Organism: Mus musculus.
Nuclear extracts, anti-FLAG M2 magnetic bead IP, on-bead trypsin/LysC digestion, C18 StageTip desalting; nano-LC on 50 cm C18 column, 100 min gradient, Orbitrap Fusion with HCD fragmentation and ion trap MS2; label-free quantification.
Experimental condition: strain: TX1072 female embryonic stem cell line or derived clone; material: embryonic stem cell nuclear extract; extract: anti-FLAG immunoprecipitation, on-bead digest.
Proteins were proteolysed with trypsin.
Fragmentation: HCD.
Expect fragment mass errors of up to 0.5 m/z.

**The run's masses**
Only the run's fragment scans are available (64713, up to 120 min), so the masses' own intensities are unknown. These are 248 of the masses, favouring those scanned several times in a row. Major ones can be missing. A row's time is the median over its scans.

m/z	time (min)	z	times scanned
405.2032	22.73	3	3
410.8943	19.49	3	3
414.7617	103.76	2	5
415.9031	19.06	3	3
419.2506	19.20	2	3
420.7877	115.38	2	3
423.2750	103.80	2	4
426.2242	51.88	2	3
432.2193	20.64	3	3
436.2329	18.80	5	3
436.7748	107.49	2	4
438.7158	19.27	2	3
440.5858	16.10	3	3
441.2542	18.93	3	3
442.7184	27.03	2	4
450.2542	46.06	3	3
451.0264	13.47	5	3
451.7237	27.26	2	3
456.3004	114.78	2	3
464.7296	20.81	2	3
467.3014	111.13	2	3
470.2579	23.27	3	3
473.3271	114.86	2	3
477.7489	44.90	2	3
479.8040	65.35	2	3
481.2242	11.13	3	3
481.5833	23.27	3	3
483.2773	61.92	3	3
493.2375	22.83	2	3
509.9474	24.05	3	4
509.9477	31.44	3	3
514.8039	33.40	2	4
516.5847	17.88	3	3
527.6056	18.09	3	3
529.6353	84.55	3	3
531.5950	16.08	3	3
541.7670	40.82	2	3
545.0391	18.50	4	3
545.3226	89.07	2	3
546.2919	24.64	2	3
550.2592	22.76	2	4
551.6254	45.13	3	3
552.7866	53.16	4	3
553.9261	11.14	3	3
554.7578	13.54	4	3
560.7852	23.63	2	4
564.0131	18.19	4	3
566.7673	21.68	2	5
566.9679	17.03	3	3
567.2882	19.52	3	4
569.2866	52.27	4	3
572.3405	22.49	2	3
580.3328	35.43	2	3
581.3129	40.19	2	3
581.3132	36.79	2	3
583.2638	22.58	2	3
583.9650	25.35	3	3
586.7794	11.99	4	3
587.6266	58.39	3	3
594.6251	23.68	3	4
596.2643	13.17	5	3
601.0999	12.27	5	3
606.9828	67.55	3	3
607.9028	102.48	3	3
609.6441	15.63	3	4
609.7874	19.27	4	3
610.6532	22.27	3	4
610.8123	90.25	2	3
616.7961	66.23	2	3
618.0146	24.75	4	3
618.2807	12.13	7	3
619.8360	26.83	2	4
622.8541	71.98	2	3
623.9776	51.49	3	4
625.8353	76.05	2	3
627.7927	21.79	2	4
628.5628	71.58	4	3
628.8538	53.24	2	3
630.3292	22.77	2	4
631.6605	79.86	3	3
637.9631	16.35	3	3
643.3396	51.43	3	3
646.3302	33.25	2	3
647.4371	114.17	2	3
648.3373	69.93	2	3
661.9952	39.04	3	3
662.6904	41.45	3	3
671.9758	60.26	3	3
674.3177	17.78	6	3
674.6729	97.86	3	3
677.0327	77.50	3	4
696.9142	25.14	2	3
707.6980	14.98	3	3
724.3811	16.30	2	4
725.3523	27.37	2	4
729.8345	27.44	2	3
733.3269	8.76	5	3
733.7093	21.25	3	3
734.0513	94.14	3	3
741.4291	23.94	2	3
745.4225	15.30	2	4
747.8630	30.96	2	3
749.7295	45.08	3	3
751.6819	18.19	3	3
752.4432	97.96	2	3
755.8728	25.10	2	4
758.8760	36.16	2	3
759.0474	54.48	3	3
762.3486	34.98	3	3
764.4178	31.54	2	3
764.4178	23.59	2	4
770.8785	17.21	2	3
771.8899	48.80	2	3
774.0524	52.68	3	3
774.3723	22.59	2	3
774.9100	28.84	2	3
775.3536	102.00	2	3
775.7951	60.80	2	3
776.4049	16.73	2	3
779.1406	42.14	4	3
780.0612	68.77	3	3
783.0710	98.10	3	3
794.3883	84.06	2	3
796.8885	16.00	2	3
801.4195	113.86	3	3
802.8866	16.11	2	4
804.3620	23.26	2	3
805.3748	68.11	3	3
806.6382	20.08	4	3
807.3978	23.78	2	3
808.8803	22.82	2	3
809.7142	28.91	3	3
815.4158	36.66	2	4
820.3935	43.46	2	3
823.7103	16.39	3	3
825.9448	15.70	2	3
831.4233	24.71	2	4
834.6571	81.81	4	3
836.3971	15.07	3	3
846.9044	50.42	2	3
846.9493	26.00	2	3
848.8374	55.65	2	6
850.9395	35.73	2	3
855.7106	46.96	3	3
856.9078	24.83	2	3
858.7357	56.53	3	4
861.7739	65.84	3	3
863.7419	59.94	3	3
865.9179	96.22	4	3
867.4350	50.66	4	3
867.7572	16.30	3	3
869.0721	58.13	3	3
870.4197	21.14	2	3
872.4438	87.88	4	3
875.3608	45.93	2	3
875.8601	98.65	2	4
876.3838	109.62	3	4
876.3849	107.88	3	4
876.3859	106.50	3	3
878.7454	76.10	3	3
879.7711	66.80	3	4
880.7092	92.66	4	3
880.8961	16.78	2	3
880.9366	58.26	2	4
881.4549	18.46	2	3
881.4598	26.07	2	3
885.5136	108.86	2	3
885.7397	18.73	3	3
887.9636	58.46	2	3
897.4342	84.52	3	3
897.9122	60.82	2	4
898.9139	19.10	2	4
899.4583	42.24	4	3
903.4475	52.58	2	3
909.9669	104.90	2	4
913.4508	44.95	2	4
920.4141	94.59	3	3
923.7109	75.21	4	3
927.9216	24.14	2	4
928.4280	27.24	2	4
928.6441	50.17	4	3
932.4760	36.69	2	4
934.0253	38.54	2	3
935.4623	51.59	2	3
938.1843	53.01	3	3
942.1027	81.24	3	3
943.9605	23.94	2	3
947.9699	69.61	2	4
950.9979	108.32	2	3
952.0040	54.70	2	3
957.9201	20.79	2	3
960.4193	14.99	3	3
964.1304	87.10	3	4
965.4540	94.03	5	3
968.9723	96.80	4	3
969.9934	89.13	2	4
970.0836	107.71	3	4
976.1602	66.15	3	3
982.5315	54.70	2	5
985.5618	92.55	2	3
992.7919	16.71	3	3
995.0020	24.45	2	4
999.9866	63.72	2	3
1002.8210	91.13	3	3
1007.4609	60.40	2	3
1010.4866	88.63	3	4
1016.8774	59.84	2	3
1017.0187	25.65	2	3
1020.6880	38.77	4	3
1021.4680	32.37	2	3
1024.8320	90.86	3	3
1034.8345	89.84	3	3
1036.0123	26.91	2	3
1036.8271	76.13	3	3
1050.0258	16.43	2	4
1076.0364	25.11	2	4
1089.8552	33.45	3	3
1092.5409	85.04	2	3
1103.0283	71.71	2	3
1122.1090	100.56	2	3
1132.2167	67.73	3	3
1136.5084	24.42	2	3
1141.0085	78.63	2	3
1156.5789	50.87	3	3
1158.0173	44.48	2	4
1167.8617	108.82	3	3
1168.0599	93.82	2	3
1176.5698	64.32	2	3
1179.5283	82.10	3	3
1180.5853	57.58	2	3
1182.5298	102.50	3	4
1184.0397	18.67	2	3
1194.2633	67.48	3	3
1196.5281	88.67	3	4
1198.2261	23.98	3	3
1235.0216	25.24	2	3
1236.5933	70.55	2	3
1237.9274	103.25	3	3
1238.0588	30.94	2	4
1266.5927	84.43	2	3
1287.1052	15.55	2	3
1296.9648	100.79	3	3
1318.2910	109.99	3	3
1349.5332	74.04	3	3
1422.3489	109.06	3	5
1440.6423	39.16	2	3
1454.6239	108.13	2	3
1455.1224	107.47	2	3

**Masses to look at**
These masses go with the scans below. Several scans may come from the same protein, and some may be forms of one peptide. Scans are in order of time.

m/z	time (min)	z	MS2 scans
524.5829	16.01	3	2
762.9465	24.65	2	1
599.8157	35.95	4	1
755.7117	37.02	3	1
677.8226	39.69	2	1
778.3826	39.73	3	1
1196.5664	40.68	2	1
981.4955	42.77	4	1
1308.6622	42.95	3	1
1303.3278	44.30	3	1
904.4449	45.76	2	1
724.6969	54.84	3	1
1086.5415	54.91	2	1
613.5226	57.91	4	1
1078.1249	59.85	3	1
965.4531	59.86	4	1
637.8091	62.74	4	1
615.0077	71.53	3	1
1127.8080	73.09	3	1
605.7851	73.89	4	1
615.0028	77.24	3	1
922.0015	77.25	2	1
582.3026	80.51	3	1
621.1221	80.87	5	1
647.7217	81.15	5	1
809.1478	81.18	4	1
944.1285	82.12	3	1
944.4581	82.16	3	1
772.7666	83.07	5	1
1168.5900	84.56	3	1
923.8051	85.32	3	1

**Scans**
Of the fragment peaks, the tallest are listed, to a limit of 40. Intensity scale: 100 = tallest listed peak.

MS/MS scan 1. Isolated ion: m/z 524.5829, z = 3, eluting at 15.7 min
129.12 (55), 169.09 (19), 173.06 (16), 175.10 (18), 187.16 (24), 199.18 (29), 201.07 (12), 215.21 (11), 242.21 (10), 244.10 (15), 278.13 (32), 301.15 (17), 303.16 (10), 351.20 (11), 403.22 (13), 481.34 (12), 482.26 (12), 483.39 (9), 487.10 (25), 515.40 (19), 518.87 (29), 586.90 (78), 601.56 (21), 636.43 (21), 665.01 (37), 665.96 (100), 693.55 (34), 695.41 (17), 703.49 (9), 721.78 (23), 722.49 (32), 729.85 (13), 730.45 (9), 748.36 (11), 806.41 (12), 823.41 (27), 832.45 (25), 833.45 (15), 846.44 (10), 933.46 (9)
Marked peaks: 169.09 is b(2)-H2O, 175.10 is y(1), 187.16 is b(2), 244.10 is b(3), 278.13 is y(2), 301.15 is b(4), 403.22 is b(9)-H2O++, 518.87 is p-H2O+++, 586.90 is y(11)++, 636.43 is y(12)++, 665.01 is y(13)++, 693.55 is y(14)++, 721.78 is y(15)++, 806.41 is b(9)-NH3, 823.41 is b(9), 846.44 is y(8), 933.46 is b(11)-H2O
What it could be: {"[Acetyl]-SGGGVIRGPAGNNDCR": "very high, 99%"}
Protein: Serine/arginine-rich splicing factor 1 (Srsf1, Q6PDM2)

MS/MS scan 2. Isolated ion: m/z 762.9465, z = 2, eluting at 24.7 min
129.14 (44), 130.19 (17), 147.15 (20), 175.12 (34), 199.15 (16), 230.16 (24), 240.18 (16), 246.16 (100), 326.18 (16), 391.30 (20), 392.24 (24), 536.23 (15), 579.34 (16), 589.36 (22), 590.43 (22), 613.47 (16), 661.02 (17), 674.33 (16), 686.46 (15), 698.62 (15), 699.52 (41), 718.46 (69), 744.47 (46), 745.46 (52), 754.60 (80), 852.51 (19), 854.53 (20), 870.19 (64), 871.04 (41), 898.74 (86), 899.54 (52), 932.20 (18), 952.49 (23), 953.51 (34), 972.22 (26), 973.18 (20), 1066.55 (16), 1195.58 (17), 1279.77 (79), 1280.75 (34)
Marked peaks: 175.12 is y(1), 246.16 is y(2), 391.30 is y(7)-H2O++, 613.47 is b(5), 1279.77 is b(11), 1280.75 is b(11) isotope
What it could be: {"KRTNIIPVIEDAR": "moderate, 75%", "KRTNIIPVLEDAR": "very low, 15%"}
I/L variants: identical fragment masses.
Protein: rRNA 2'-O-methyltransferase fibrillarin (Fbl, P35550) (or a close relative)

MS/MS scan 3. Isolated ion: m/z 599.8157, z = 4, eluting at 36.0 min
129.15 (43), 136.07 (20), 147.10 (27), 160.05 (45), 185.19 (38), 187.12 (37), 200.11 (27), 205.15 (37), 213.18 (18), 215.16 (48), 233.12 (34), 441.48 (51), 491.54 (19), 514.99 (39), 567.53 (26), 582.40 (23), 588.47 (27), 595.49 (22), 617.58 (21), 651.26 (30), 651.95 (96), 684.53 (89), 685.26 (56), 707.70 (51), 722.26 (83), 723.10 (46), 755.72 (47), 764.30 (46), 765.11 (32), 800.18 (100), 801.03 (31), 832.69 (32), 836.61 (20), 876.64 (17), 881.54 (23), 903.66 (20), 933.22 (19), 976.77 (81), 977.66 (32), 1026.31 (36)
Marked peaks: 129.15 is y(1)-H2O, 147.10 is y(1), 205.15 is a(2), 233.12 is b(2), 588.47 is y(6), 595.49 is p-H2O++++, 684.53 is y(19)+++, 707.70 is y(13)++, 722.26 is y(20)+++, 764.30 is y(14)++, 832.69 is y(15)++, 933.22 is y(17)++, 976.77 is y(18)++, 1026.31 is y(19)++
What it could be: {"MTLVSNSHLGLFHQDKEAGAIK": "very high, 99%"}
Protein: Pleckstrin homology domain containing, family G (with RhoGef domain) member 1 (Plekhg1, A0A5F8MPP0)

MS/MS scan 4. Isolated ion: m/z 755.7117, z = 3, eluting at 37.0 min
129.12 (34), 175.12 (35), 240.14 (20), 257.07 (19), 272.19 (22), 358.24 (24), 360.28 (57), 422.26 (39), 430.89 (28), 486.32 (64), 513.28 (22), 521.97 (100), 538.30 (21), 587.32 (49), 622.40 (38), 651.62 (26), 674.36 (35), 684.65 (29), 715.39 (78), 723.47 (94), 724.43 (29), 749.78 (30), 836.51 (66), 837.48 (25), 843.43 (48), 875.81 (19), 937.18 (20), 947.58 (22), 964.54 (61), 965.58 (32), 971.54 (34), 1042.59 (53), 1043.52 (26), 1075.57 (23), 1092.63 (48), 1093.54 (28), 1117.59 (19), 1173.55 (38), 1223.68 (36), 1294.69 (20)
Marked peaks: 129.12 is a(1), 175.12 is y(1), 358.24 is b(6)++, 360.28 is y(3), 422.26 is b(7)++, 486.32 is b(8)++, 521.97 is b(9)++, 587.32 is b(5) or b(10)++, 622.40 is y(5), 651.62 is b(11)++, 715.39 is b(6) or b(12)++, 723.47 is y(6), 724.43 is y(6) isotope, 749.78 is p-H2O+++, 836.51 is y(7), 837.48 is y(7) isotope, 843.43 is b(7), 875.81 is y(15)++, 947.58 is y(8)-NH3, 964.54 is y(8), 965.58 is y(8) isotope, 971.54 is b(8), 1042.59 is b(9), 1043.52 is b(9) isotope, 1075.57 is y(9)-NH3, 1092.63 is y(9), 1093.54 is y(9) isotope, 1173.55 is b(10), 1223.68 is y(10), 1294.69 is y(11)
What it could be: {"RPDFAQQQAMQQLTFDGKR": "very high, 99%"}
Protein: pre-mRNA 3' end processing protein WDR33 (Wdr33, Q8K4P0)

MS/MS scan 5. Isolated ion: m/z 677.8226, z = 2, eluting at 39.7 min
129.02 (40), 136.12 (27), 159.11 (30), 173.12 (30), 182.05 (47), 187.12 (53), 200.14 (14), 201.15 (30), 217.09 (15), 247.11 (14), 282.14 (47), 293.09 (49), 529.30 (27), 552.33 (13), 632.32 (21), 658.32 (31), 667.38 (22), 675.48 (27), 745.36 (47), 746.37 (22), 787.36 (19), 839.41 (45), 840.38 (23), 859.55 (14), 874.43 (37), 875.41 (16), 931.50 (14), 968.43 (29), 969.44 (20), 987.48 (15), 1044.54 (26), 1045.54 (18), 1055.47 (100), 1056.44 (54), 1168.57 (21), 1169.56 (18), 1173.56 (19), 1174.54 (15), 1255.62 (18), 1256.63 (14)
Marked peaks: 136.12 is Y immonium, 159.11 is a(2), 182.05 is y(1), 187.12 is b(2), 282.14 is b(3)-H2O, 293.09 is y(2)-H2O, 552.33 is y(4), 667.38 is y(5), 839.41 is y(7), 840.38 is y(7) isotope, 931.50 is b(9), 968.43 is y(8), 969.44 is y(8) isotope, 1044.54 is b(10), 1045.54 is b(10) isotope, 1055.47 is y(9), 1056.44 is y(9) isotope, 1168.57 is y(10), 1169.56 is y(10) isotope, 1173.56 is b(11), 1174.54 is b(11) isotope, 1255.62 is y(11), 1256.63 is y(11) isotope
What it could be: {"VSISEGDDKIEY": "very high, 99%"}
Protein: rRNA 2'-O-methyltransferase fibrillarin (Fbl, P35550)

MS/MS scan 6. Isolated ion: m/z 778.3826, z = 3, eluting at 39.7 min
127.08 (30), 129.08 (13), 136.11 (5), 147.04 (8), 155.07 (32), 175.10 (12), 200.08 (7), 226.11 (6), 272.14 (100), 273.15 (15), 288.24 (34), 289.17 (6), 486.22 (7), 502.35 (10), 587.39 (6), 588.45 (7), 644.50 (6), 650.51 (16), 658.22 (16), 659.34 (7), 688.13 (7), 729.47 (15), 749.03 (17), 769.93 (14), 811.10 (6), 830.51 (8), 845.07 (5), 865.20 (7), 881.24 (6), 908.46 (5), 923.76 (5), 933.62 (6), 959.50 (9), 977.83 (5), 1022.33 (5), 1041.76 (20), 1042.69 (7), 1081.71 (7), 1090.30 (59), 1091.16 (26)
Marked peaks: 127.08 is a(2), 136.11 is Y immonium, 155.07 is b(2), 175.10 is y(1), 272.14 is y(2), 587.39 is y(5), 588.45 is b(11)++, 658.22 is y(6), 659.34 is y(6) isotope, 729.47 is y(7), 830.51 is y(8), 959.50 is y(9), 1041.76 is y(19)++, 1090.30 is y(20)++
What it could be: {"GPPPQYPHAVMAQETAAVTDPR": "very high, 99%"}
Protein: Angiomotin-like protein 2 (Amotl2, Q8K371)

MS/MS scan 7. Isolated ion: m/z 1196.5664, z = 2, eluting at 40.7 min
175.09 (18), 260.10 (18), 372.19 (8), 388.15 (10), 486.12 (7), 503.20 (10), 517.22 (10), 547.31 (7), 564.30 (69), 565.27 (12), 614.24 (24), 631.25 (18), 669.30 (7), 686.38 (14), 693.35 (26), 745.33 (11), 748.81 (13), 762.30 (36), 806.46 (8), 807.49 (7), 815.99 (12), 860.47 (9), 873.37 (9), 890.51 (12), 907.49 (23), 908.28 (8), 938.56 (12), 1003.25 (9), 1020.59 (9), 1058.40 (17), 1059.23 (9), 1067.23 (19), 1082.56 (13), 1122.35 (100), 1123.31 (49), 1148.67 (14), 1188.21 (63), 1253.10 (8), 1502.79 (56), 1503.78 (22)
Marked peaks: 175.09 is y(1), 260.10 is b(2), 388.15 is b(3), 517.22 is b(4), 547.31 is y(4)-NH3, 564.30 is y(4), 565.27 is y(4) isotope, 614.24 is b(5)-NH3, 631.25 is b(5), 693.35 is y(5), 745.33 is b(6)-NH3, 762.30 is b(6), 806.46 is y(6), 815.99 is y(13)++, 873.37 is b(7)-NH3, 890.51 is b(7) or y(7)-NH3, 907.49 is y(7), 938.56 is y(15)++, 1003.25 is y(16)++, 1020.59 is y(8), 1067.23 is y(17)++, 1122.35 is y(18)-H2O++, 1148.67 is y(9), 1502.79 is y(12), 1503.78 is y(12) isotope
What it could be: {"MQQENMKPQEQLTLEPYER": "very high, 99%"}
Protein: rRNA 2'-O-methyltransferase fibrillarin (Fbl, P35550)

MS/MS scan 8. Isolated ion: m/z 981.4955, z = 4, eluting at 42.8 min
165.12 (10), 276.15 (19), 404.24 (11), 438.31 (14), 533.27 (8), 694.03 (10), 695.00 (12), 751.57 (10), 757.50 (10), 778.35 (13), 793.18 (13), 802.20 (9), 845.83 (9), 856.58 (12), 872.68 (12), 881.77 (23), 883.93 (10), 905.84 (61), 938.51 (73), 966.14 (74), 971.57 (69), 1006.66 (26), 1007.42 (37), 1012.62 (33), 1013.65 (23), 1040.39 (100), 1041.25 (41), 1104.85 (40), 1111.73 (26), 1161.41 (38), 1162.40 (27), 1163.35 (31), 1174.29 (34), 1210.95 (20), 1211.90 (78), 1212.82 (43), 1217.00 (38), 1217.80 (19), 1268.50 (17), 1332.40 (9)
Marked peaks: 276.15 is b(2), 404.24 is b(3), 438.31 is y(4), 533.27 is b(4), 694.03 is y(18)+++, 695.00 is b(11)++, 751.57 is b(12)++, 757.50 is y(6), 778.35 is b(6), 802.20 is b(13)++ or y(21)-H2O+++, 845.83 is y(22)+++ or y(15)++, 856.58 is y(7), 881.77 is b(21)+++, 938.51 is b(23)+++, 971.57 is b(16)++, 1006.66 is y(26)+++, 1012.62 is y(9), 1013.65 is y(9) isotope, 1040.39 is y(18)++, 1104.85 is y(19)++, 1111.73 is y(10), 1161.41 is y(20)++, 1174.29 is y(30)+++, 1211.90 is y(21)++, 1217.00 is y(31)+++, 1268.50 is y(22)++, 1332.40 is y(23)++
What it could be: {"M[Oxidation]QQENMKPQEQLTLEPYERDHAVVVGVYRPPPK": "very high, 98%"}
Protein: rRNA 2'-O-methyltransferase fibrillarin (Fbl, P35550)

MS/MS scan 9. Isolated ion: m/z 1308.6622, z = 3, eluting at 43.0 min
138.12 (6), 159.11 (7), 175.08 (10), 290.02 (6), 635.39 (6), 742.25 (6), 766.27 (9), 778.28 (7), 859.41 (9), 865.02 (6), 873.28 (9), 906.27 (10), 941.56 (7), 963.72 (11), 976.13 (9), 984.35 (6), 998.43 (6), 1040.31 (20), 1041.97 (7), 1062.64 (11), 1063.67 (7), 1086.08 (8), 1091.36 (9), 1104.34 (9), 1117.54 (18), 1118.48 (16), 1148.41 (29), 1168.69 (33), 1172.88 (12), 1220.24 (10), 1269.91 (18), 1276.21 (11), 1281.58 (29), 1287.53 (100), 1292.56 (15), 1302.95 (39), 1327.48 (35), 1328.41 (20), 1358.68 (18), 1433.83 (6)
Marked peaks: 778.28 is b(6), 906.27 is b(7), 1040.31 is y(18)++, 1104.34 is y(19)++, 1117.54 is b(18)++, 1281.58 is y(12)
What it could be: {"M[Oxidation]QQENMKPQEQLTLEPYERDHAVVVGVYRPPPK isolated at M+1": "low, 40%", "MQQENM[Oxidation]KPQEQLTLEPYERDHAVVVGVYRPPPK isolated at M+1": "very low, 20%", "other": "low, 40%"}
The peaks do not settle the modification site.
Protein: rRNA 2'-O-methyltransferase fibrillarin (Fbl, P35550), if the peptide is right

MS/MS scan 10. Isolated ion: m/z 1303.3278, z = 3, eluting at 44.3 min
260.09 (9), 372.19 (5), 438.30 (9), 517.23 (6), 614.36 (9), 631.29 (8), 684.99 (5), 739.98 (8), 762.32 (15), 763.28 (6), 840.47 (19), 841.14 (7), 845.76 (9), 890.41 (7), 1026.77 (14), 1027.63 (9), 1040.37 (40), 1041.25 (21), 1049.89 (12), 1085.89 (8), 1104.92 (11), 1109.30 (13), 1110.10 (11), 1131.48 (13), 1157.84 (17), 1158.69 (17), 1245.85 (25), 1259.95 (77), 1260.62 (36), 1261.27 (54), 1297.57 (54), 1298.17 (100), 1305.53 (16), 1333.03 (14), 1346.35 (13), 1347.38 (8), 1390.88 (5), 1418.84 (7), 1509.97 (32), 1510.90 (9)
Marked peaks: 260.09 is b(2), 438.30 is y(4), 517.23 is b(4), 631.29 is b(5), 762.32 is b(6), 763.28 is b(6) isotope, 845.76 is y(15)++ or y(22)+++, 890.41 is b(7), 1040.37 is y(18)++, 1104.92 is y(19)++, 1109.30 is b(18)++, 1418.84 is y(13)
What it could be: {"MQQENMKPQEQLTLEPYERDHAVVVGVYRPPPK isolated at M+1": "very low, 35%", "other": "moderate, 65%"}
Protein: rRNA 2'-O-methyltransferase fibrillarin (Fbl, P35550), if the peptide is right

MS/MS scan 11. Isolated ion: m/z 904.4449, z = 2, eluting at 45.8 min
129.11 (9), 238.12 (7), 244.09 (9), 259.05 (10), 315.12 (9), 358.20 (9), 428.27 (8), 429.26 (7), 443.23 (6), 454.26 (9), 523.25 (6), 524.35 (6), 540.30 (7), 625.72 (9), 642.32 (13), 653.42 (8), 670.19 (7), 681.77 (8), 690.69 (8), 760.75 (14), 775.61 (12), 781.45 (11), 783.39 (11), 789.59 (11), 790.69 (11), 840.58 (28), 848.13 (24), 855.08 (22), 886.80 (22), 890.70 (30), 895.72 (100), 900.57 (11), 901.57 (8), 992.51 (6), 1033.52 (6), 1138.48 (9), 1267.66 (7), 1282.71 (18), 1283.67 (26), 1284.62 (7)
Marked peaks: no ion series assigned
What it could be: not identified

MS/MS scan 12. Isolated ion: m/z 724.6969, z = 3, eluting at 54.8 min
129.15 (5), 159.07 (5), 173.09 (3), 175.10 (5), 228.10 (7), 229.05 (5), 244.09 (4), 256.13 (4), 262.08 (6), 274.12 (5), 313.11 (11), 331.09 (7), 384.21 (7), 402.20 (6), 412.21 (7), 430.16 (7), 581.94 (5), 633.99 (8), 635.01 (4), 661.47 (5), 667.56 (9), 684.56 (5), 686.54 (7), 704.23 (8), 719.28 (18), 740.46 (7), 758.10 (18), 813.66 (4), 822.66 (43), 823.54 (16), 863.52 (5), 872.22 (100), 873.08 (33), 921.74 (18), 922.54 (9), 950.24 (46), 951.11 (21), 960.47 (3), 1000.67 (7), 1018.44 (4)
Marked peaks: 175.10 is y(1), 313.11 is b(4)-H2O, 331.09 is b(4), 402.20 is a(5), 412.21 is b(5)-H2O, 430.16 is b(5), 633.99 is y(16)+++ or b(17)+++, 667.56 is y(17)+++, 684.56 is y(11)++, 686.54 is y(18)+++, 740.46 is y(6), 758.10 is y(12)++, 822.66 is y(13)++, 872.22 is y(14)++, 921.74 is y(15)++, 950.24 is y(16)++ or b(17)++, 1000.67 is y(17)++
What it could be: {"DGTGVVEFVRKEDMTYAVR": "very high, 99%"}
Protein: Serine/arginine-rich splicing factor 1 (Srsf1, Q6PDM2)

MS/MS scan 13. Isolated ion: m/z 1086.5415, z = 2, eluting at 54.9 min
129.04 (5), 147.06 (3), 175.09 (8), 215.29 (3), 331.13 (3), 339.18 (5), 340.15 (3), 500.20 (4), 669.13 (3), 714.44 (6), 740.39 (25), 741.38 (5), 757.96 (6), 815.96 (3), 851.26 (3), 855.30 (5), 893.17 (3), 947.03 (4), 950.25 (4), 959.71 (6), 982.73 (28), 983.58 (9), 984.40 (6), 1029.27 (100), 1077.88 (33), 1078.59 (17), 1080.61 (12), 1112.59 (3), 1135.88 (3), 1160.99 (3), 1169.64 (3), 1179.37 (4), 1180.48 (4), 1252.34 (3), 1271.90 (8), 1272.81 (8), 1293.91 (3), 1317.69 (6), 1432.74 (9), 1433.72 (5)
Same neutral mass as scan 12, in a different charge state and at about the same time. Recurring here: that scan's b(4), y(1), y(6) and y(12)++.
Marked peaks: 175.09 is y(1), 331.13 is b(4), 740.39 is y(6), 741.38 is y(6) isotope, 757.96 is y(12)++, 855.30 is y(7), 984.40 is y(8), 1029.27 is y(18)++, 1077.88 is p-H2O++, 1112.59 is y(9), 1317.69 is b(12), 1432.74 is b(13), 1433.72 is b(13) isotope
What it could be: {"DGTGVVEFVRKEDMTYAVR": "very high, 99%"}
Protein: Serine/arginine-rich splicing factor 1 (Srsf1, Q6PDM2)

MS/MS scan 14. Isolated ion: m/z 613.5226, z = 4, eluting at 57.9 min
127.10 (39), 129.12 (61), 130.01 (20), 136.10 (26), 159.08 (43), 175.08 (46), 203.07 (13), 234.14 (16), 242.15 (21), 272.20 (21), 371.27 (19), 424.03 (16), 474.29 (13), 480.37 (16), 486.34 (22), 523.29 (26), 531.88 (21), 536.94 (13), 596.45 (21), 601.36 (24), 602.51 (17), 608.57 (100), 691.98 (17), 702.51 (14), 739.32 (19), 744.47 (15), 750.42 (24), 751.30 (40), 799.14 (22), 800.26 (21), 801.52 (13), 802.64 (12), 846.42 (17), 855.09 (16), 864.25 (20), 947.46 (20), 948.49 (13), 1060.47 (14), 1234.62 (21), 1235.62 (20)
Marked peaks: 129.12 is y(1)-H2O, 136.10 is Y immonium, 159.08 is W immonium, 175.08 is a(2), 203.07 is b(2), 424.03 is y(8)++, 474.29 is y(9)++, 523.29 is y(5), 596.45 is y(11)++, 750.42 is y(19)+++, 846.42 is y(8), 947.46 is y(9), 948.49 is y(9) isotope, 1060.47 is y(10)
What it could be: {"AMTWSHNDMWMLTADHGGYVK": "high, 90%"}
Protein: pre-mRNA 3' end processing protein WDR33 (Wdr33, Q8K4P0)

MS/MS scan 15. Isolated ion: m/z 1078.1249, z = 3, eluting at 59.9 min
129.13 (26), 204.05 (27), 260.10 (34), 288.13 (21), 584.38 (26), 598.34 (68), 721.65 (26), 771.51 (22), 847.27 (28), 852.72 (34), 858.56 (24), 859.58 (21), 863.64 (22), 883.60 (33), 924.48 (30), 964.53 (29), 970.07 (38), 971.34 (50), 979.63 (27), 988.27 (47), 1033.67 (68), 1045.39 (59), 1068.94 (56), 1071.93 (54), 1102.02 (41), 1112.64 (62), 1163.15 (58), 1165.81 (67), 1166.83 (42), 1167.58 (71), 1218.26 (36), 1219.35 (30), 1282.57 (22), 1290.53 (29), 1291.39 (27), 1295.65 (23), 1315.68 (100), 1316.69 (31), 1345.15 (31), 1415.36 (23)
Marked peaks: 129.13 is y(1)-H2O, 260.10 is b(3)-H2O, 584.38 is y(11)++ or b(12)++, 847.27 is b(18)++, 883.60 is y(16)++, 971.34 is y(9), 1033.67 is y(20)++ or b(21)++, 1068.94 is y(21)++, 1112.64 is y(22)++, 1167.58 is y(11), 1218.26 is b(25)++, 1282.57 is y(12), 1295.65 is b(14)
What it could be: {"SCSGEVT[Dehydrated]M[Oxidation]LCSAGAGDKPEEDPVSSEESTGFK": "very low, 10%", "SCSGE[Dehydrated]VTM[Oxidation]LCSAGAGDKPEEDPVSSEESTGFK": "very low, 10%", "SCSGEVTM[Oxidation]LCS[Dehydrated]AGAGDKPEEDPVSSEESTGFK": "very low, 5%", "S[Dehydrated]CSGEVTM[Oxidation]LCSAGAGDKPEEDPVSSEESTGFK": "very low, 5%", "other": "moderate, 70%"}
The peaks do not settle the modification site.
Protein: PWWP domain-containing DNA repair factor 3A (Pwwp3a, Q6DID5), if the peptide is right

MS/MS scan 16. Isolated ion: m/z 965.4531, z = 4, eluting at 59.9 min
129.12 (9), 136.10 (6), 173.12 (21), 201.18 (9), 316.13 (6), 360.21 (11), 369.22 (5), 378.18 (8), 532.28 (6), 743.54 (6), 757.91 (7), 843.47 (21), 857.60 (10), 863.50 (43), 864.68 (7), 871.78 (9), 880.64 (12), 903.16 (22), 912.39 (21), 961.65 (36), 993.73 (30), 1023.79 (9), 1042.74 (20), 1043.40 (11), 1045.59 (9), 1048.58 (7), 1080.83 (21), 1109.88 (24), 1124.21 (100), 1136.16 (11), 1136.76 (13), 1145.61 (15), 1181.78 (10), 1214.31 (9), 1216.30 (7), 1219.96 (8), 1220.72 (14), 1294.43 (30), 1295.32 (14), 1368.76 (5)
Marked peaks: 129.12 is y(1)-H2O, 136.10 is Y immonium, 173.12 is a(2), 201.18 is b(2), 316.13 is b(3), 532.28 is b(5), 863.50 is y(23)+++, 880.64 is b(8) or y(7)-NH3, 903.16 is y(16)++, 912.39 is y(24)+++, 993.73 is y(26)+++, 1023.79 is y(18)++, 1042.74 is y(27)+++, 1109.88 is y(29)+++, 1124.21 is b(10), 1219.96 is y(32)+++, 1294.43 is y(23)++, 1368.76 is b(12)
What it could be: {"SIDDTSNFDEFPESDILKPTVTTSSHPETDYKNK isolated at M+1": "moderate, 70%", "SIDDTSNFDEFPESDILKPTVTTSSHPETDYKN[Deamidated]K": "very low, 15%"}
The 1 Da shift has two readings: isotope or deamidation.
Protein: Serine/threonine-protein kinase 38 (Stk38, Q91VJ4)

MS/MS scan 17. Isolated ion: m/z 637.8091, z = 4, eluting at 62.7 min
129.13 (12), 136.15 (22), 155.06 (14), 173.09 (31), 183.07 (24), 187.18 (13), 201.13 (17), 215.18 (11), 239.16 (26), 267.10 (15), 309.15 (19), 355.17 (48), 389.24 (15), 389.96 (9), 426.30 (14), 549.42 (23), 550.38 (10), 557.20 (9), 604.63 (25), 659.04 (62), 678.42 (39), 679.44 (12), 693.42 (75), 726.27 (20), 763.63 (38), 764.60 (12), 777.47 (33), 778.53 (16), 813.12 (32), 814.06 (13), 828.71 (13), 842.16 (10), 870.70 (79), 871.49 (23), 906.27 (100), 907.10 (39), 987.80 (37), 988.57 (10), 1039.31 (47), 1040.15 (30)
Marked peaks: 129.13 is y(1)-H2O, 136.15 is Y immonium, 173.09 is a(2), 183.07 is b(2)-H2O, 201.13 is b(2), 355.17 is b(4)-H2O, 389.24 is y(6)++, 549.42 is y(4), 550.38 is y(4) isotope, 557.20 is b(6)-H2O, 659.04 is y(17)+++, 678.42 is y(5), 679.44 is y(5) isotope, 693.42 is y(18)+++, 726.27 is y(19)+++, 763.63 is y(13)++, 777.47 is y(6), 778.53 is y(6) isotope, 813.12 is y(14)++, 870.70 is y(15)++, 906.27 is y(16)++, 987.80 is y(17)++, 1039.31 is y(18)++
What it could be: {"EAGDVCYADVYRDGTGVVEFVRK": "very high, 99%"}
Protein: Serine/arginine-rich splicing factor 1 (Srsf1, Q6PDM2)

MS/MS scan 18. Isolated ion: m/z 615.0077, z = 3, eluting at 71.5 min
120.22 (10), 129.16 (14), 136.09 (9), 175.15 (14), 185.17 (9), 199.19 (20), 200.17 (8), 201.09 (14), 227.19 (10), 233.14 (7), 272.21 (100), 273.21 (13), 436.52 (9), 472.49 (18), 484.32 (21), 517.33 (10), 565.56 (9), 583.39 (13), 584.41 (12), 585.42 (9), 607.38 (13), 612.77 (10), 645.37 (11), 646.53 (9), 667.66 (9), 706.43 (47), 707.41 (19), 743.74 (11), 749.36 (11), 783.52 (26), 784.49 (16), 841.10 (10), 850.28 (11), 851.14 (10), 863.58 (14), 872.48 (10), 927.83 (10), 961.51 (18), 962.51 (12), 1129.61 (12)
Marked peaks: 175.15 is y(1), 233.14 is b(2)-H2O, 272.21 is y(2), 472.49 is b(9)-H2O++, 484.32 is y(4), 565.56 is b(11)-H2O++, 583.39 is y(5), 607.38 is b(5), 706.43 is b(6), 707.41 is b(6) isotope, 783.52 is y(7), 784.49 is y(7) isotope, 872.48 is b(8)-H2O, 961.51 is b(9), 962.51 is b(9) isotope, 1129.61 is b(11)-H2O
What it could be: {"HLQLDVPSAVSLVPDPR": "very high, 99%"}
Protein: Pleckstrin homology domain containing, family G (with RhoGef domain) member 1 (Plekhg1, A0A5F8MPP0)

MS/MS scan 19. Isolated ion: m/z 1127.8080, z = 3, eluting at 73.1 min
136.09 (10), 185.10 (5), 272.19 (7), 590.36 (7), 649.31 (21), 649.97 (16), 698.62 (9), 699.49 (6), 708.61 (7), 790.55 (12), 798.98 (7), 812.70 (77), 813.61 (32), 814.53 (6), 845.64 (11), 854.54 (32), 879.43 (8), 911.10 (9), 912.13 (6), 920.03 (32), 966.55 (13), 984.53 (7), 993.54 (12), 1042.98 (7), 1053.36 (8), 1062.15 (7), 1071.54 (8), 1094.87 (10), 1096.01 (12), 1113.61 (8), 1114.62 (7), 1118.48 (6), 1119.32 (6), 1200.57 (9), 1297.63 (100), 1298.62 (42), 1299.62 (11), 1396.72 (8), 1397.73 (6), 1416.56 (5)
Marked peaks: 136.09 is Y immonium, 590.36 is y(5), 649.31 is y(12)++, 790.55 is b(13)++, 845.64 is b(14)-H2O++, 854.54 is b(14)++, 879.43 is y(8), 911.10 is b(15)-H2O++, 920.03 is b(15)++, 966.55 is y(9), 984.53 is b(16)-H2O++, 993.54 is b(16)++, 1042.98 is b(17)++, 1071.54 is b(9), 1113.61 is y(10), 1114.62 is y(10) isotope, 1200.57 is y(11), 1297.63 is y(12), 1298.62 is y(12) isotope, 1396.72 is y(13), 1397.73 is y(13) isotope, 1416.56 is b(12)
What it could be: {"RSPQENEDDDDDYQMFVPSFSSSDLNSTR": "high, 90%"}
Protein: Pleckstrin homology domain containing, family G (with RhoGef domain) member 1 (Plekhg1, A0A5F8MPP0)

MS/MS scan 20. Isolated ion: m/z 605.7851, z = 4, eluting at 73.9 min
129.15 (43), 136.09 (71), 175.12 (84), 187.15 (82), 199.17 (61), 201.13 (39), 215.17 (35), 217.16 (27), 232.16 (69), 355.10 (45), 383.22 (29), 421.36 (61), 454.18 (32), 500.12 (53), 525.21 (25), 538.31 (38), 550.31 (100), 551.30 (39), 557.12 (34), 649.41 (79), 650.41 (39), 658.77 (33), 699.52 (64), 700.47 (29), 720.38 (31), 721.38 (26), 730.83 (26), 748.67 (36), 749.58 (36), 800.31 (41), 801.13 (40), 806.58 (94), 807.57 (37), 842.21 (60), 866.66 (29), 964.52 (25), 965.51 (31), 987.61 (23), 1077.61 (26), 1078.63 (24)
Relative to scan 17, this peptide measures about 128.10 Da lighter. The peaks in common include that scan's b(2). Moved by the same mass, divided by the ion's charge: scan 17's y(4) to 421.36 (y(3) here), y(5) to 550.31 (y(4) here), y(6) to 649.41 (y(5) here), y(13)++ to 699.52 (y(12)++ here), y(15)++ to 806.58 (y(14)++ here).
Marked peaks: 136.09 is Y immonium, 175.12 is y(1), 201.13 is b(2), 421.36 is y(3), 538.31 is y(14)+++, 550.31 is y(4), 551.30 is y(4) isotope, 649.41 is y(5), 650.41 is y(5) isotope, 699.52 is y(12)++, 720.38 is b(13)-H2O++ or b(7)-H2O, 806.58 is y(14)++, 842.21 is y(15)++, 1078.63 is y(10)
What it could be: {"EAGDVCYADVYRDGTGVVEFVR": "very high, 99%"}
Protein: Serine/arginine-rich splicing factor 1 (Srsf1, Q6PDM2)

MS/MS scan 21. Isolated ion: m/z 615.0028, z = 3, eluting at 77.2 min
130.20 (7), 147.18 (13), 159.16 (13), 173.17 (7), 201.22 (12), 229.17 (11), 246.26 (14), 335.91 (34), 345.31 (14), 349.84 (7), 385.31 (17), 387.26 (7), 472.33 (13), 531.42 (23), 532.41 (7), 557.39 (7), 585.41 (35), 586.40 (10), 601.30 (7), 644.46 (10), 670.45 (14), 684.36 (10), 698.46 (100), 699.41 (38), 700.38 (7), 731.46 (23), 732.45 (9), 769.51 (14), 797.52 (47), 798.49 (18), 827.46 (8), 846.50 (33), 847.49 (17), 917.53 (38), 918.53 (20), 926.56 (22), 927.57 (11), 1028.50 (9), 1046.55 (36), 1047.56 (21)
Marked peaks: 130.20 is y(1)-NH3, 147.18 is y(1), 159.16 is W immonium, 201.22 is b(2), 229.17 is y(2)-NH3, 246.26 is y(2), 345.31 is y(3), 349.84 is b(6)++, 472.33 is b(4), 531.42 is y(4), 532.41 is y(4) isotope, 585.41 is b(5), 586.40 is b(5) isotope, 644.46 is y(5), 670.45 is a(6), 698.46 is b(6), 699.41 is b(6) isotope, 731.46 is y(6), 732.45 is y(6) isotope, 769.51 is a(7), 797.52 is b(7), 798.49 is b(7) isotope, 846.50 is y(7), 847.49 is y(7) isotope, 917.53 is y(8), 918.53 is y(8) isotope, 926.56 is b(8), 927.57 is b(8) isotope, 1046.55 is y(9), 1047.56 is y(9) isotope
What it could be: {"AERDILVEADSLWVVK": "very high, 99%"}
Protein: Serine/threonine-protein kinase 38 (Stk38, Q91VJ4)

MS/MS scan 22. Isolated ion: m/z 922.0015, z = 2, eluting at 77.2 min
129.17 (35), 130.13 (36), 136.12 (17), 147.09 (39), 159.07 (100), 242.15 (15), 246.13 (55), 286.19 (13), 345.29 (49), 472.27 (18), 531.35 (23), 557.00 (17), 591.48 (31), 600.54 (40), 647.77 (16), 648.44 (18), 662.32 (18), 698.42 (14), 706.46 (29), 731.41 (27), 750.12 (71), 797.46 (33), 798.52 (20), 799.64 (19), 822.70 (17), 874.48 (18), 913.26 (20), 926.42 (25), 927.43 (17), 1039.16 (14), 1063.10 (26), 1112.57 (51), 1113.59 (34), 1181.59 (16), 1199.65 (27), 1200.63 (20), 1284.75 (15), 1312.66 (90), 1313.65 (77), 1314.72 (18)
Same neutral mass as scan 21, in a different charge state and at about the same time. The peaks in common include that scan's b(6), b(7), b(8), y(1), y(2), y(3), y(4) and y(6).
Marked peaks: 129.17 is y(1)-H2O, 130.13 is y(1)-NH3, 147.09 is y(1), 159.07 is W immonium, 246.13 is y(2), 345.29 is y(3), 472.27 is b(4), 531.35 is y(4), 557.00 is b(10)++, 600.54 is b(11)++, 698.42 is b(6), 731.41 is y(6), 750.12 is b(13)++, 797.46 is b(7), 798.52 is b(7) isotope, 913.26 is p-H2O++, 926.42 is b(8), 927.43 is b(8) isotope, 1112.57 is b(10), 1113.59 is b(10) isotope, 1181.59 is b(11)-H2O, 1199.65 is b(11), 1200.63 is b(11) isotope, 1312.66 is b(12), 1313.65 is b(12) isotope
What it could be: {"AERDILVEADSLWVVK": "very high, 99%"}
Protein: Serine/threonine-protein kinase 38 (Stk38, Q91VJ4)

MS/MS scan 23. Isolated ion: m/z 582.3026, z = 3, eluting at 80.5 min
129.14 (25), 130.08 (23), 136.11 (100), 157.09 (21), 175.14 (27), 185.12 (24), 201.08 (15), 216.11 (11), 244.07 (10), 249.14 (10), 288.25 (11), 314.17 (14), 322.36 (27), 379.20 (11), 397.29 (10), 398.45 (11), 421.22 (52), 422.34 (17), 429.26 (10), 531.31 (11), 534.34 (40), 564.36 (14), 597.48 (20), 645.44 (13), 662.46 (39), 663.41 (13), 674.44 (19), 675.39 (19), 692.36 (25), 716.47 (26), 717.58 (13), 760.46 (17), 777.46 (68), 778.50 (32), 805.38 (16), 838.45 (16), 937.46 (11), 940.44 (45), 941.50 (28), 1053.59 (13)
Marked peaks: 136.11 is Y immonium, 157.09 is y(1)-H2O or a(2), 175.14 is y(1), 185.12 is b(2), 314.17 is b(3), 421.22 is y(3), 422.34 is y(3) isotope, 534.34 is y(4), 564.36 is b(5), 597.48 is b(10)-H2O++, 645.44 is y(5)-NH3, 662.46 is y(5), 663.41 is y(5) isotope, 692.36 is b(6), 716.47 is y(11)++, 760.46 is y(6)-NH3, 777.46 is y(6), 778.50 is y(6) isotope, 805.38 is b(7), 940.44 is y(7), 941.50 is y(7) isotope, 1053.59 is y(8)
What it could be: {"IAEYSQLYDQIVFR": "very high, 99%"}
Protein: Pleckstrin homology domain containing, family G (with RhoGef domain) member 1 (Plekhg1, A0A5F8MPP0)

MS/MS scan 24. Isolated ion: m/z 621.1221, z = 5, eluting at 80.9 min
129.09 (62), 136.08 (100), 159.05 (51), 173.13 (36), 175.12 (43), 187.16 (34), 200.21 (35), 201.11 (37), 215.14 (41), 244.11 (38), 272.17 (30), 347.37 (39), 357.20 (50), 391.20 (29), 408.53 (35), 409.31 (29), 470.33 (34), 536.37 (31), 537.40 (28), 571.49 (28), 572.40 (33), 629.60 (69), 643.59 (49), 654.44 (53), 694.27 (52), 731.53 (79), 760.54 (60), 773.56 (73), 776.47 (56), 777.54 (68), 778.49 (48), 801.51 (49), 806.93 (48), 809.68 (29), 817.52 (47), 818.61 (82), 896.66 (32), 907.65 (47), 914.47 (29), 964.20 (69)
Marked peaks: 129.09 is y(1)-H2O, 136.08 is Y immonium, 244.11 is b(2), 347.37 is y(3), 357.20 is b(3), 391.20 is y(7)++, 470.33 is b(4), 694.27 is y(6), 806.93 is y(21)+++, 896.66 is y(8), 907.65 is y(16)++, 964.20 is y(17)++
What it could be: {"QDIILTTYNILTHDYGTKDDSPLHSIK": "high, 85%", "other": "very low, 15%"}
Protein: Helicase-like transcription factor (Hltf, Q6PCN7)

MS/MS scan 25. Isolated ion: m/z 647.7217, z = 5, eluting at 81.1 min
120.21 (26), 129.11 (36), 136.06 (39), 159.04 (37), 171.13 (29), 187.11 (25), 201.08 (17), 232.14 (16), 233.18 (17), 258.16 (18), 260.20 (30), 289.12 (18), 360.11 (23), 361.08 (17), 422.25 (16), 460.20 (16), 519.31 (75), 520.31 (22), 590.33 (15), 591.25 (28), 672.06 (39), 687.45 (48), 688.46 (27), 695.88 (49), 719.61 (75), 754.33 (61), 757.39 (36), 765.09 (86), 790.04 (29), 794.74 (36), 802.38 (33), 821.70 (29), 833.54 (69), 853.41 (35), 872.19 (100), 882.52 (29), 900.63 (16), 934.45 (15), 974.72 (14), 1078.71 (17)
Marked peaks: 120.21 is F immonium, 129.11 is y(1)-H2O, 136.06 is Y immonium, 258.16 is y(2)-NH3, 260.20 is y(4)++, 422.25 is y(3), 519.31 is y(4), 520.31 is y(4) isotope, 590.33 is y(5), 591.25 is b(5), 672.06 is b(11)++, 695.88 is b(17)+++, 719.61 is b(18)+++, 754.33 is b(6), 757.39 is b(19)+++, 790.04 is y(13)++, 794.74 is y(20)+++, 853.41 is b(7), 882.52 is y(15)++, 974.72 is b(16)++, 1078.71 is y(9) or b(18)++
What it could be: {"DRFDGYVFLDNKGQEYHAIVEFAPFQK isolated at M+1": "very high, 98%"}
Protein: UPF3 regulator of nonsense transcripts homolog B (yeast) (Upf3b, Q3ULL6)

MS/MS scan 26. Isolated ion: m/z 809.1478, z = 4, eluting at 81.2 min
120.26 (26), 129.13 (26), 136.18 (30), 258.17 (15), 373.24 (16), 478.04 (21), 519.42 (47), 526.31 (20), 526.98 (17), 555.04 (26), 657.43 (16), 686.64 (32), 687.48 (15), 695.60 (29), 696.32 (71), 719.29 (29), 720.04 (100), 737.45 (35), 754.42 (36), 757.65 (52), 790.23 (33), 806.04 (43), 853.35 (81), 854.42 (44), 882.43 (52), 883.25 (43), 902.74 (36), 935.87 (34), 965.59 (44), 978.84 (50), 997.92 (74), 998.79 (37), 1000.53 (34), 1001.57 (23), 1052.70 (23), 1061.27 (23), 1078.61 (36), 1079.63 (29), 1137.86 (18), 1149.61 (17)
Marked peaks: 120.26 is F immonium, 129.13 is y(1)-H2O, 136.18 is Y immonium, 258.17 is y(2)-NH3, 519.42 is y(4), 526.98 is y(13)+++, 737.45 is y(6), 754.42 is b(6), 790.23 is y(13)++ or b(20)+++, 882.43 is y(15)++ or b(22)+++, 965.59 is y(8), 1000.53 is b(8), 1001.57 is b(8) isotope, 1061.27 is y(18)++, 1078.61 is y(9) or b(18)++, 1149.61 is y(10)
What it could be: {"DRFDGYVFLDNKGQEYHAIVEFAPFQK": "very high, 99%"}
Protein: UPF3 regulator of nonsense transcripts homolog B (yeast) (Upf3b, Q3ULL6)

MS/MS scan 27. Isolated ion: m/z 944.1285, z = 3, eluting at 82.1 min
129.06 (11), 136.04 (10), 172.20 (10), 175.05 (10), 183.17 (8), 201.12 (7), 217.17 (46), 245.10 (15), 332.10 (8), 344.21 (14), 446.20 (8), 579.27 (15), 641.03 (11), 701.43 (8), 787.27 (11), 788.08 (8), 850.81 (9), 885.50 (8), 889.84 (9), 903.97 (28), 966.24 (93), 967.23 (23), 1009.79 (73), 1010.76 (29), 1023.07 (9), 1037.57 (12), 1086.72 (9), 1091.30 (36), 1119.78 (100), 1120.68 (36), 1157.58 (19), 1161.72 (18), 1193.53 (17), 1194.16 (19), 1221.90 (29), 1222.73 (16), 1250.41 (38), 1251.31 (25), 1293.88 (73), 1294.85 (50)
Marked peaks: 136.04 is Y immonium, 175.05 is y(1), 217.17 is a(2), 245.10 is b(2), 332.10 is b(3), 344.21 is y(6)++, 446.20 is b(5), 579.27 is y(11)++, 787.27 is y(15)++, 966.24 is y(18)++, 1009.79 is y(19)++, 1091.30 is y(20)++, 1119.78 is y(21)++, 1157.58 is y(11), 1193.53 is y(22)++, 1221.90 is y(23)++, 1250.41 is y(24)++, 1293.88 is y(25)++
What it could be: {"MLSGGFGYSPFLSITDGNMPATRPASR": "high, 90%"}
Protein: Myeloid leukemia factor 2 (Mlf2, Q99KX1)

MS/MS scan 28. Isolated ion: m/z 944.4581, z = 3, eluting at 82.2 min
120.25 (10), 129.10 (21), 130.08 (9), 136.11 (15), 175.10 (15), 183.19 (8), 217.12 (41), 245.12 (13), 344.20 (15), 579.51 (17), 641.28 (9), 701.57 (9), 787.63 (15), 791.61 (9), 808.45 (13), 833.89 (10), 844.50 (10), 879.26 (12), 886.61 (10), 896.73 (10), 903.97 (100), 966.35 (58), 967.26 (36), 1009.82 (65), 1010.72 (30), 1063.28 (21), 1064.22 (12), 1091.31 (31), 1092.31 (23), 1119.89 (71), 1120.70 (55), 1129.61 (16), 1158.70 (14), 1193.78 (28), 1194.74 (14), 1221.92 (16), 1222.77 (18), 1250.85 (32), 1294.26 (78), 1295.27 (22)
Compared with scan 27, this peptide measures about 0.99 Da heavier. The peaks in common include that scan's y(18)++, y(19)++, y(20)++, y(21)++, y(22)++, y(23)++, y(24)++ and y(25)++.
Marked peaks: 120.25 is F immonium, 136.11 is Y immonium, 175.10 is y(1), 217.12 is a(2), 245.12 is b(2), 344.20 is y(6)++, 844.50 is y(16)++, 966.35 is y(18)++, 1009.82 is y(19)++, 1091.31 is y(20)++, 1119.89 is y(21)++, 1158.70 is y(11), 1193.78 is y(22)++, 1221.92 is y(23)++, 1250.85 is y(24)++, 1294.26 is y(25)++
What it could be: {"MLSGGFGYSPFLSITDGN[Deamidated]MPATRPASR": "moderate, 80%", "other": "very low, 20%"}
Protein: Myeloid leukemia factor 2 (Mlf2, Q99KX1), if the peptide is right

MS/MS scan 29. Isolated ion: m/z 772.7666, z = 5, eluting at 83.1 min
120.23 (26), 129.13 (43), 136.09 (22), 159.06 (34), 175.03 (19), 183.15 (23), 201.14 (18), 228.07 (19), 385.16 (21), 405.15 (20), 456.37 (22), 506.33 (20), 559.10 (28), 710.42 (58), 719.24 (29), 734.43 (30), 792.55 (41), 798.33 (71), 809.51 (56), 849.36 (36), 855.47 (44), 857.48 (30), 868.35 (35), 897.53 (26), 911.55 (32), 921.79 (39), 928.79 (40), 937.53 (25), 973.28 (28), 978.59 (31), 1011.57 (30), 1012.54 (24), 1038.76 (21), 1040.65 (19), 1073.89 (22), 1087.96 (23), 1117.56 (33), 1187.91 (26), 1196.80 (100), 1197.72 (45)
Marked peaks: 120.23 is F immonium, 159.06 is W immonium, 175.03 is y(1), 506.33 is y(8)++, 792.55 is y(19)+++, 798.33 is b(6), 809.51 is b(21)+++, 855.47 is y(6), 937.53 is y(7)-NH3, 1011.57 is y(8), 1073.89 is y(17)++, 1187.91 is y(19)++
What it could be: {"FCCEWEHRIGAPGVEEIKNNLFFEGVDWEHIR": "high, 90%"}
Protein: Serine/threonine-protein kinase 38 (Stk38, Q91VJ4)

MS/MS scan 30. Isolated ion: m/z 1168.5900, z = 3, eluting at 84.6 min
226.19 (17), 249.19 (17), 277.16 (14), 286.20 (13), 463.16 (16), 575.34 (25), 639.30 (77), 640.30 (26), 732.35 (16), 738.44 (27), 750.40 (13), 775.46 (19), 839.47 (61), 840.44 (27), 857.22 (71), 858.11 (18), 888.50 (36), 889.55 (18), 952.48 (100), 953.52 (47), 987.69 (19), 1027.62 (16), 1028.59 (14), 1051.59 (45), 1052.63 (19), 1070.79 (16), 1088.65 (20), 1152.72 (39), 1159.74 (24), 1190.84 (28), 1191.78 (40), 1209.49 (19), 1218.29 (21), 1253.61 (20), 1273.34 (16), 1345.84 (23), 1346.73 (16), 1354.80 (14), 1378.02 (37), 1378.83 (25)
Marked peaks: 249.19 is a(2), 277.16 is b(2), 463.16 is b(4), 639.30 is y(5), 640.30 is y(5) isotope, 732.35 is b(7)-H2O, 738.44 is y(6), 750.40 is b(7), 839.47 is y(7), 840.44 is y(7) isotope, 952.48 is y(8), 953.52 is y(8) isotope, 1051.59 is y(9), 1052.63 is y(9) isotope, 1152.72 is y(10), 1218.29 is b(22)-H2O++, 1253.61 is y(11), 1354.80 is y(12), 1378.02 is y(24)++
What it could be: {"LYGEVTSPLYPKPYPSDLETTTVITVPM[Oxidation]GYR": "high, 90%"}
Protein: Complement C1r-A subcomponent (C1ra, Q8CG16) (or a close relative)

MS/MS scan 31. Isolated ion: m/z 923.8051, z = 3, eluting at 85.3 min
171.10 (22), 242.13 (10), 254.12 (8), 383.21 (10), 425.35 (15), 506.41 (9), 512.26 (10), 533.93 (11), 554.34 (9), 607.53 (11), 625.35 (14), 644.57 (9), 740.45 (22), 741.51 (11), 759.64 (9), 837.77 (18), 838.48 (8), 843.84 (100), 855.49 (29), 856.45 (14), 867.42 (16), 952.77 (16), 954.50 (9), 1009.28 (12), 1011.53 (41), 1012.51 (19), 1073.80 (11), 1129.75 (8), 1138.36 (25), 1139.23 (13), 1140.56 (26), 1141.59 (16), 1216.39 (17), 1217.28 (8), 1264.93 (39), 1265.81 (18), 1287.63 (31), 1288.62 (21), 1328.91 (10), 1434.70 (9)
Compared with scan 29, the neutral mass is about 1090.40 Da lighter. The peaks in common include that scan's y(6), y(8), y(8)++ and y(17)++.
Marked peaks: 171.10 is b(2), 242.13 is b(3), 425.35 is y(3), 506.41 is y(8)++, 554.34 is y(4), 644.57 is y(10)++, 740.45 is y(5), 741.51 is y(5) isotope, 838.48 is a(9) or y(6)-NH3, 843.84 is y(21)+++, 855.49 is y(6), 856.45 is y(6) isotope, 867.42 is y(22)+++, 952.77 is y(15)++, 954.50 is y(7), 1009.28 is y(16)++, 1011.53 is y(8), 1012.51 is y(8) isotope, 1073.80 is y(17)++, 1138.36 is y(18)++, 1140.56 is y(9), 1141.59 is y(9) isotope, 1216.39 is y(20)++, 1264.93 is y(21)++, 1287.63 is y(10), 1288.62 is y(10) isotope, 1328.91 is y(23)++, 1434.70 is y(11)
What it could be: {"IGAPGVEEIKNNLFFEGVDWEHIR": "very high, 99%"}
Protein: Serine/threonine-protein kinase 38 (Stk38, Q91VJ4)

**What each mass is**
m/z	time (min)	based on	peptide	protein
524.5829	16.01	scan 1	[Acetyl]-SGGGVIRGPAGNNDCR	Srsf1
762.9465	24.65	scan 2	KRTNIIPVIEDAR (I or L uncertain)	Fbl (or a close relative)
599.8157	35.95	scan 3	MTLVSNSHLGLFHQDKEAGAIK	Plekhg1
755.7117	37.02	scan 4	RPDFAQQQAMQQLTFDGKR	Wdr33
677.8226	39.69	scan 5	VSISEGDDKIEY	Fbl
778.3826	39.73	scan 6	GPPPQYPHAVMAQETAAVTDPR	Amotl2
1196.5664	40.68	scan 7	MQQENMKPQEQLTLEPYER	Fbl
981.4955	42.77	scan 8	M[Oxidation]QQENMKPQEQLTLEPYERDHAVVVGVYRPPPK	Fbl
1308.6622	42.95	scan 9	M[Oxidation]QQENMKPQEQLTLEPYERDHAVVVGVYRPPPK isolated at M+1 (only a guess)	Fbl, if the peptide is right
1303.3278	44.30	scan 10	MQQENMKPQEQLTLEPYERDHAVVVGVYRPPPK isolated at M+1 (only a guess)	Fbl, if the peptide is right
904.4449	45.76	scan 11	unassigned	-
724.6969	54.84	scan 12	DGTGVVEFVRKEDMTYAVR	Srsf1
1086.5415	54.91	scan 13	DGTGVVEFVRKEDMTYAVR	Srsf1
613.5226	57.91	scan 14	AMTWSHNDMWMLTADHGGYVK	Wdr33
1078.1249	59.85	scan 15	SCSGEVT[Dehydrated]M[Oxidation]LCSAGAGDKPEEDPVSSEESTGFK (only a guess)	Pwwp3a, if the peptide is right
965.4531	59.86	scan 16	SIDDTSNFDEFPESDILKPTVTTSSHPETDYKNK isolated at M+1 (uncertain)	Stk38
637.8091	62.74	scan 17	EAGDVCYADVYRDGTGVVEFVRK	Srsf1
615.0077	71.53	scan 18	HLQLDVPSAVSLVPDPR	Plekhg1
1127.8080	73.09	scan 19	RSPQENEDDDDDYQMFVPSFSSSDLNSTR	Plekhg1
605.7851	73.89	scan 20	EAGDVCYADVYRDGTGVVEFVR	Srsf1
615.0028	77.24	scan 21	AERDILVEADSLWVVK	Stk38
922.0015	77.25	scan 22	AERDILVEADSLWVVK	Stk38
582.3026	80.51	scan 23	IAEYSQLYDQIVFR	Plekhg1
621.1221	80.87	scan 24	QDIILTTYNILTHDYGTKDDSPLHSIK	Hltf
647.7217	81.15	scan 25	DRFDGYVFLDNKGQEYHAIVEFAPFQK isolated at M+1	Upf3b
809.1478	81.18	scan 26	DRFDGYVFLDNKGQEYHAIVEFAPFQK	Upf3b
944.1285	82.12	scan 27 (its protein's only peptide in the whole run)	MLSGGFGYSPFLSITDGNMPATRPASR	Mlf2 (rests on one peptide)
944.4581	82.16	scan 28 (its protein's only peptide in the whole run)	MLSGGFGYSPFLSITDGN[Deamidated]MPATRPASR (uncertain)	Mlf2, if the peptide is right (rests on one peptide)
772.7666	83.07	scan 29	FCCEWEHRIGAPGVEEIKNNLFFEGVDWEHIR	Stk38
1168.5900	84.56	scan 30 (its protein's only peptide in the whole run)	LYGEVTSPLYPKPYPSDLETTTVITVPM[Oxidation]GYR	C1ra (or a close relative) (rests on one peptide)
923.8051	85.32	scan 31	IGAPGVEEIKNNLFFEGVDWEHIR	Stk38

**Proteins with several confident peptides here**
- Scans 1, 12, 13, 17 and 20: 4 peptides of Serine/arginine-rich splicing factor 1 (Srsf1, Q6PDM2). These scans cover residues 2-17 and 143-173 of its 248 residues.
- Scans 2, 5, 7 and 8: 4 peptides of rRNA 2'-O-methyltransferase fibrillarin (Fbl, P35550). These scans cover residues 129-140, 212-224 and 292-324 of its 327 residues. 1 of the peptides could also come from a close relative. Scans 9 and 10 may belong here too.
- Scans 3, 18, 19 and 23: 4 peptides of Pleckstrin homology domain containing, family G (with RhoGef domain) member 1 (Plekhg1, A0A5F8MPP0). These scans cover residues 46-62, 107-128, 625-653 and 1119-1132 of its 1465 residues.
- Scans 4 and 14: 2 peptides of pre-mRNA 3' end processing protein WDR33 (Wdr33, Q8K4P0). These scans cover residues 29-47 and 166-186 of its 1330 residues.
- Scans 16, 21, 22, 29 and 31: 4 peptides of Serine/threonine-protein kinase 38 (Stk38, Q91VJ4). These scans cover residues 136-151, 360-391 and 403-436 of its 465 residues.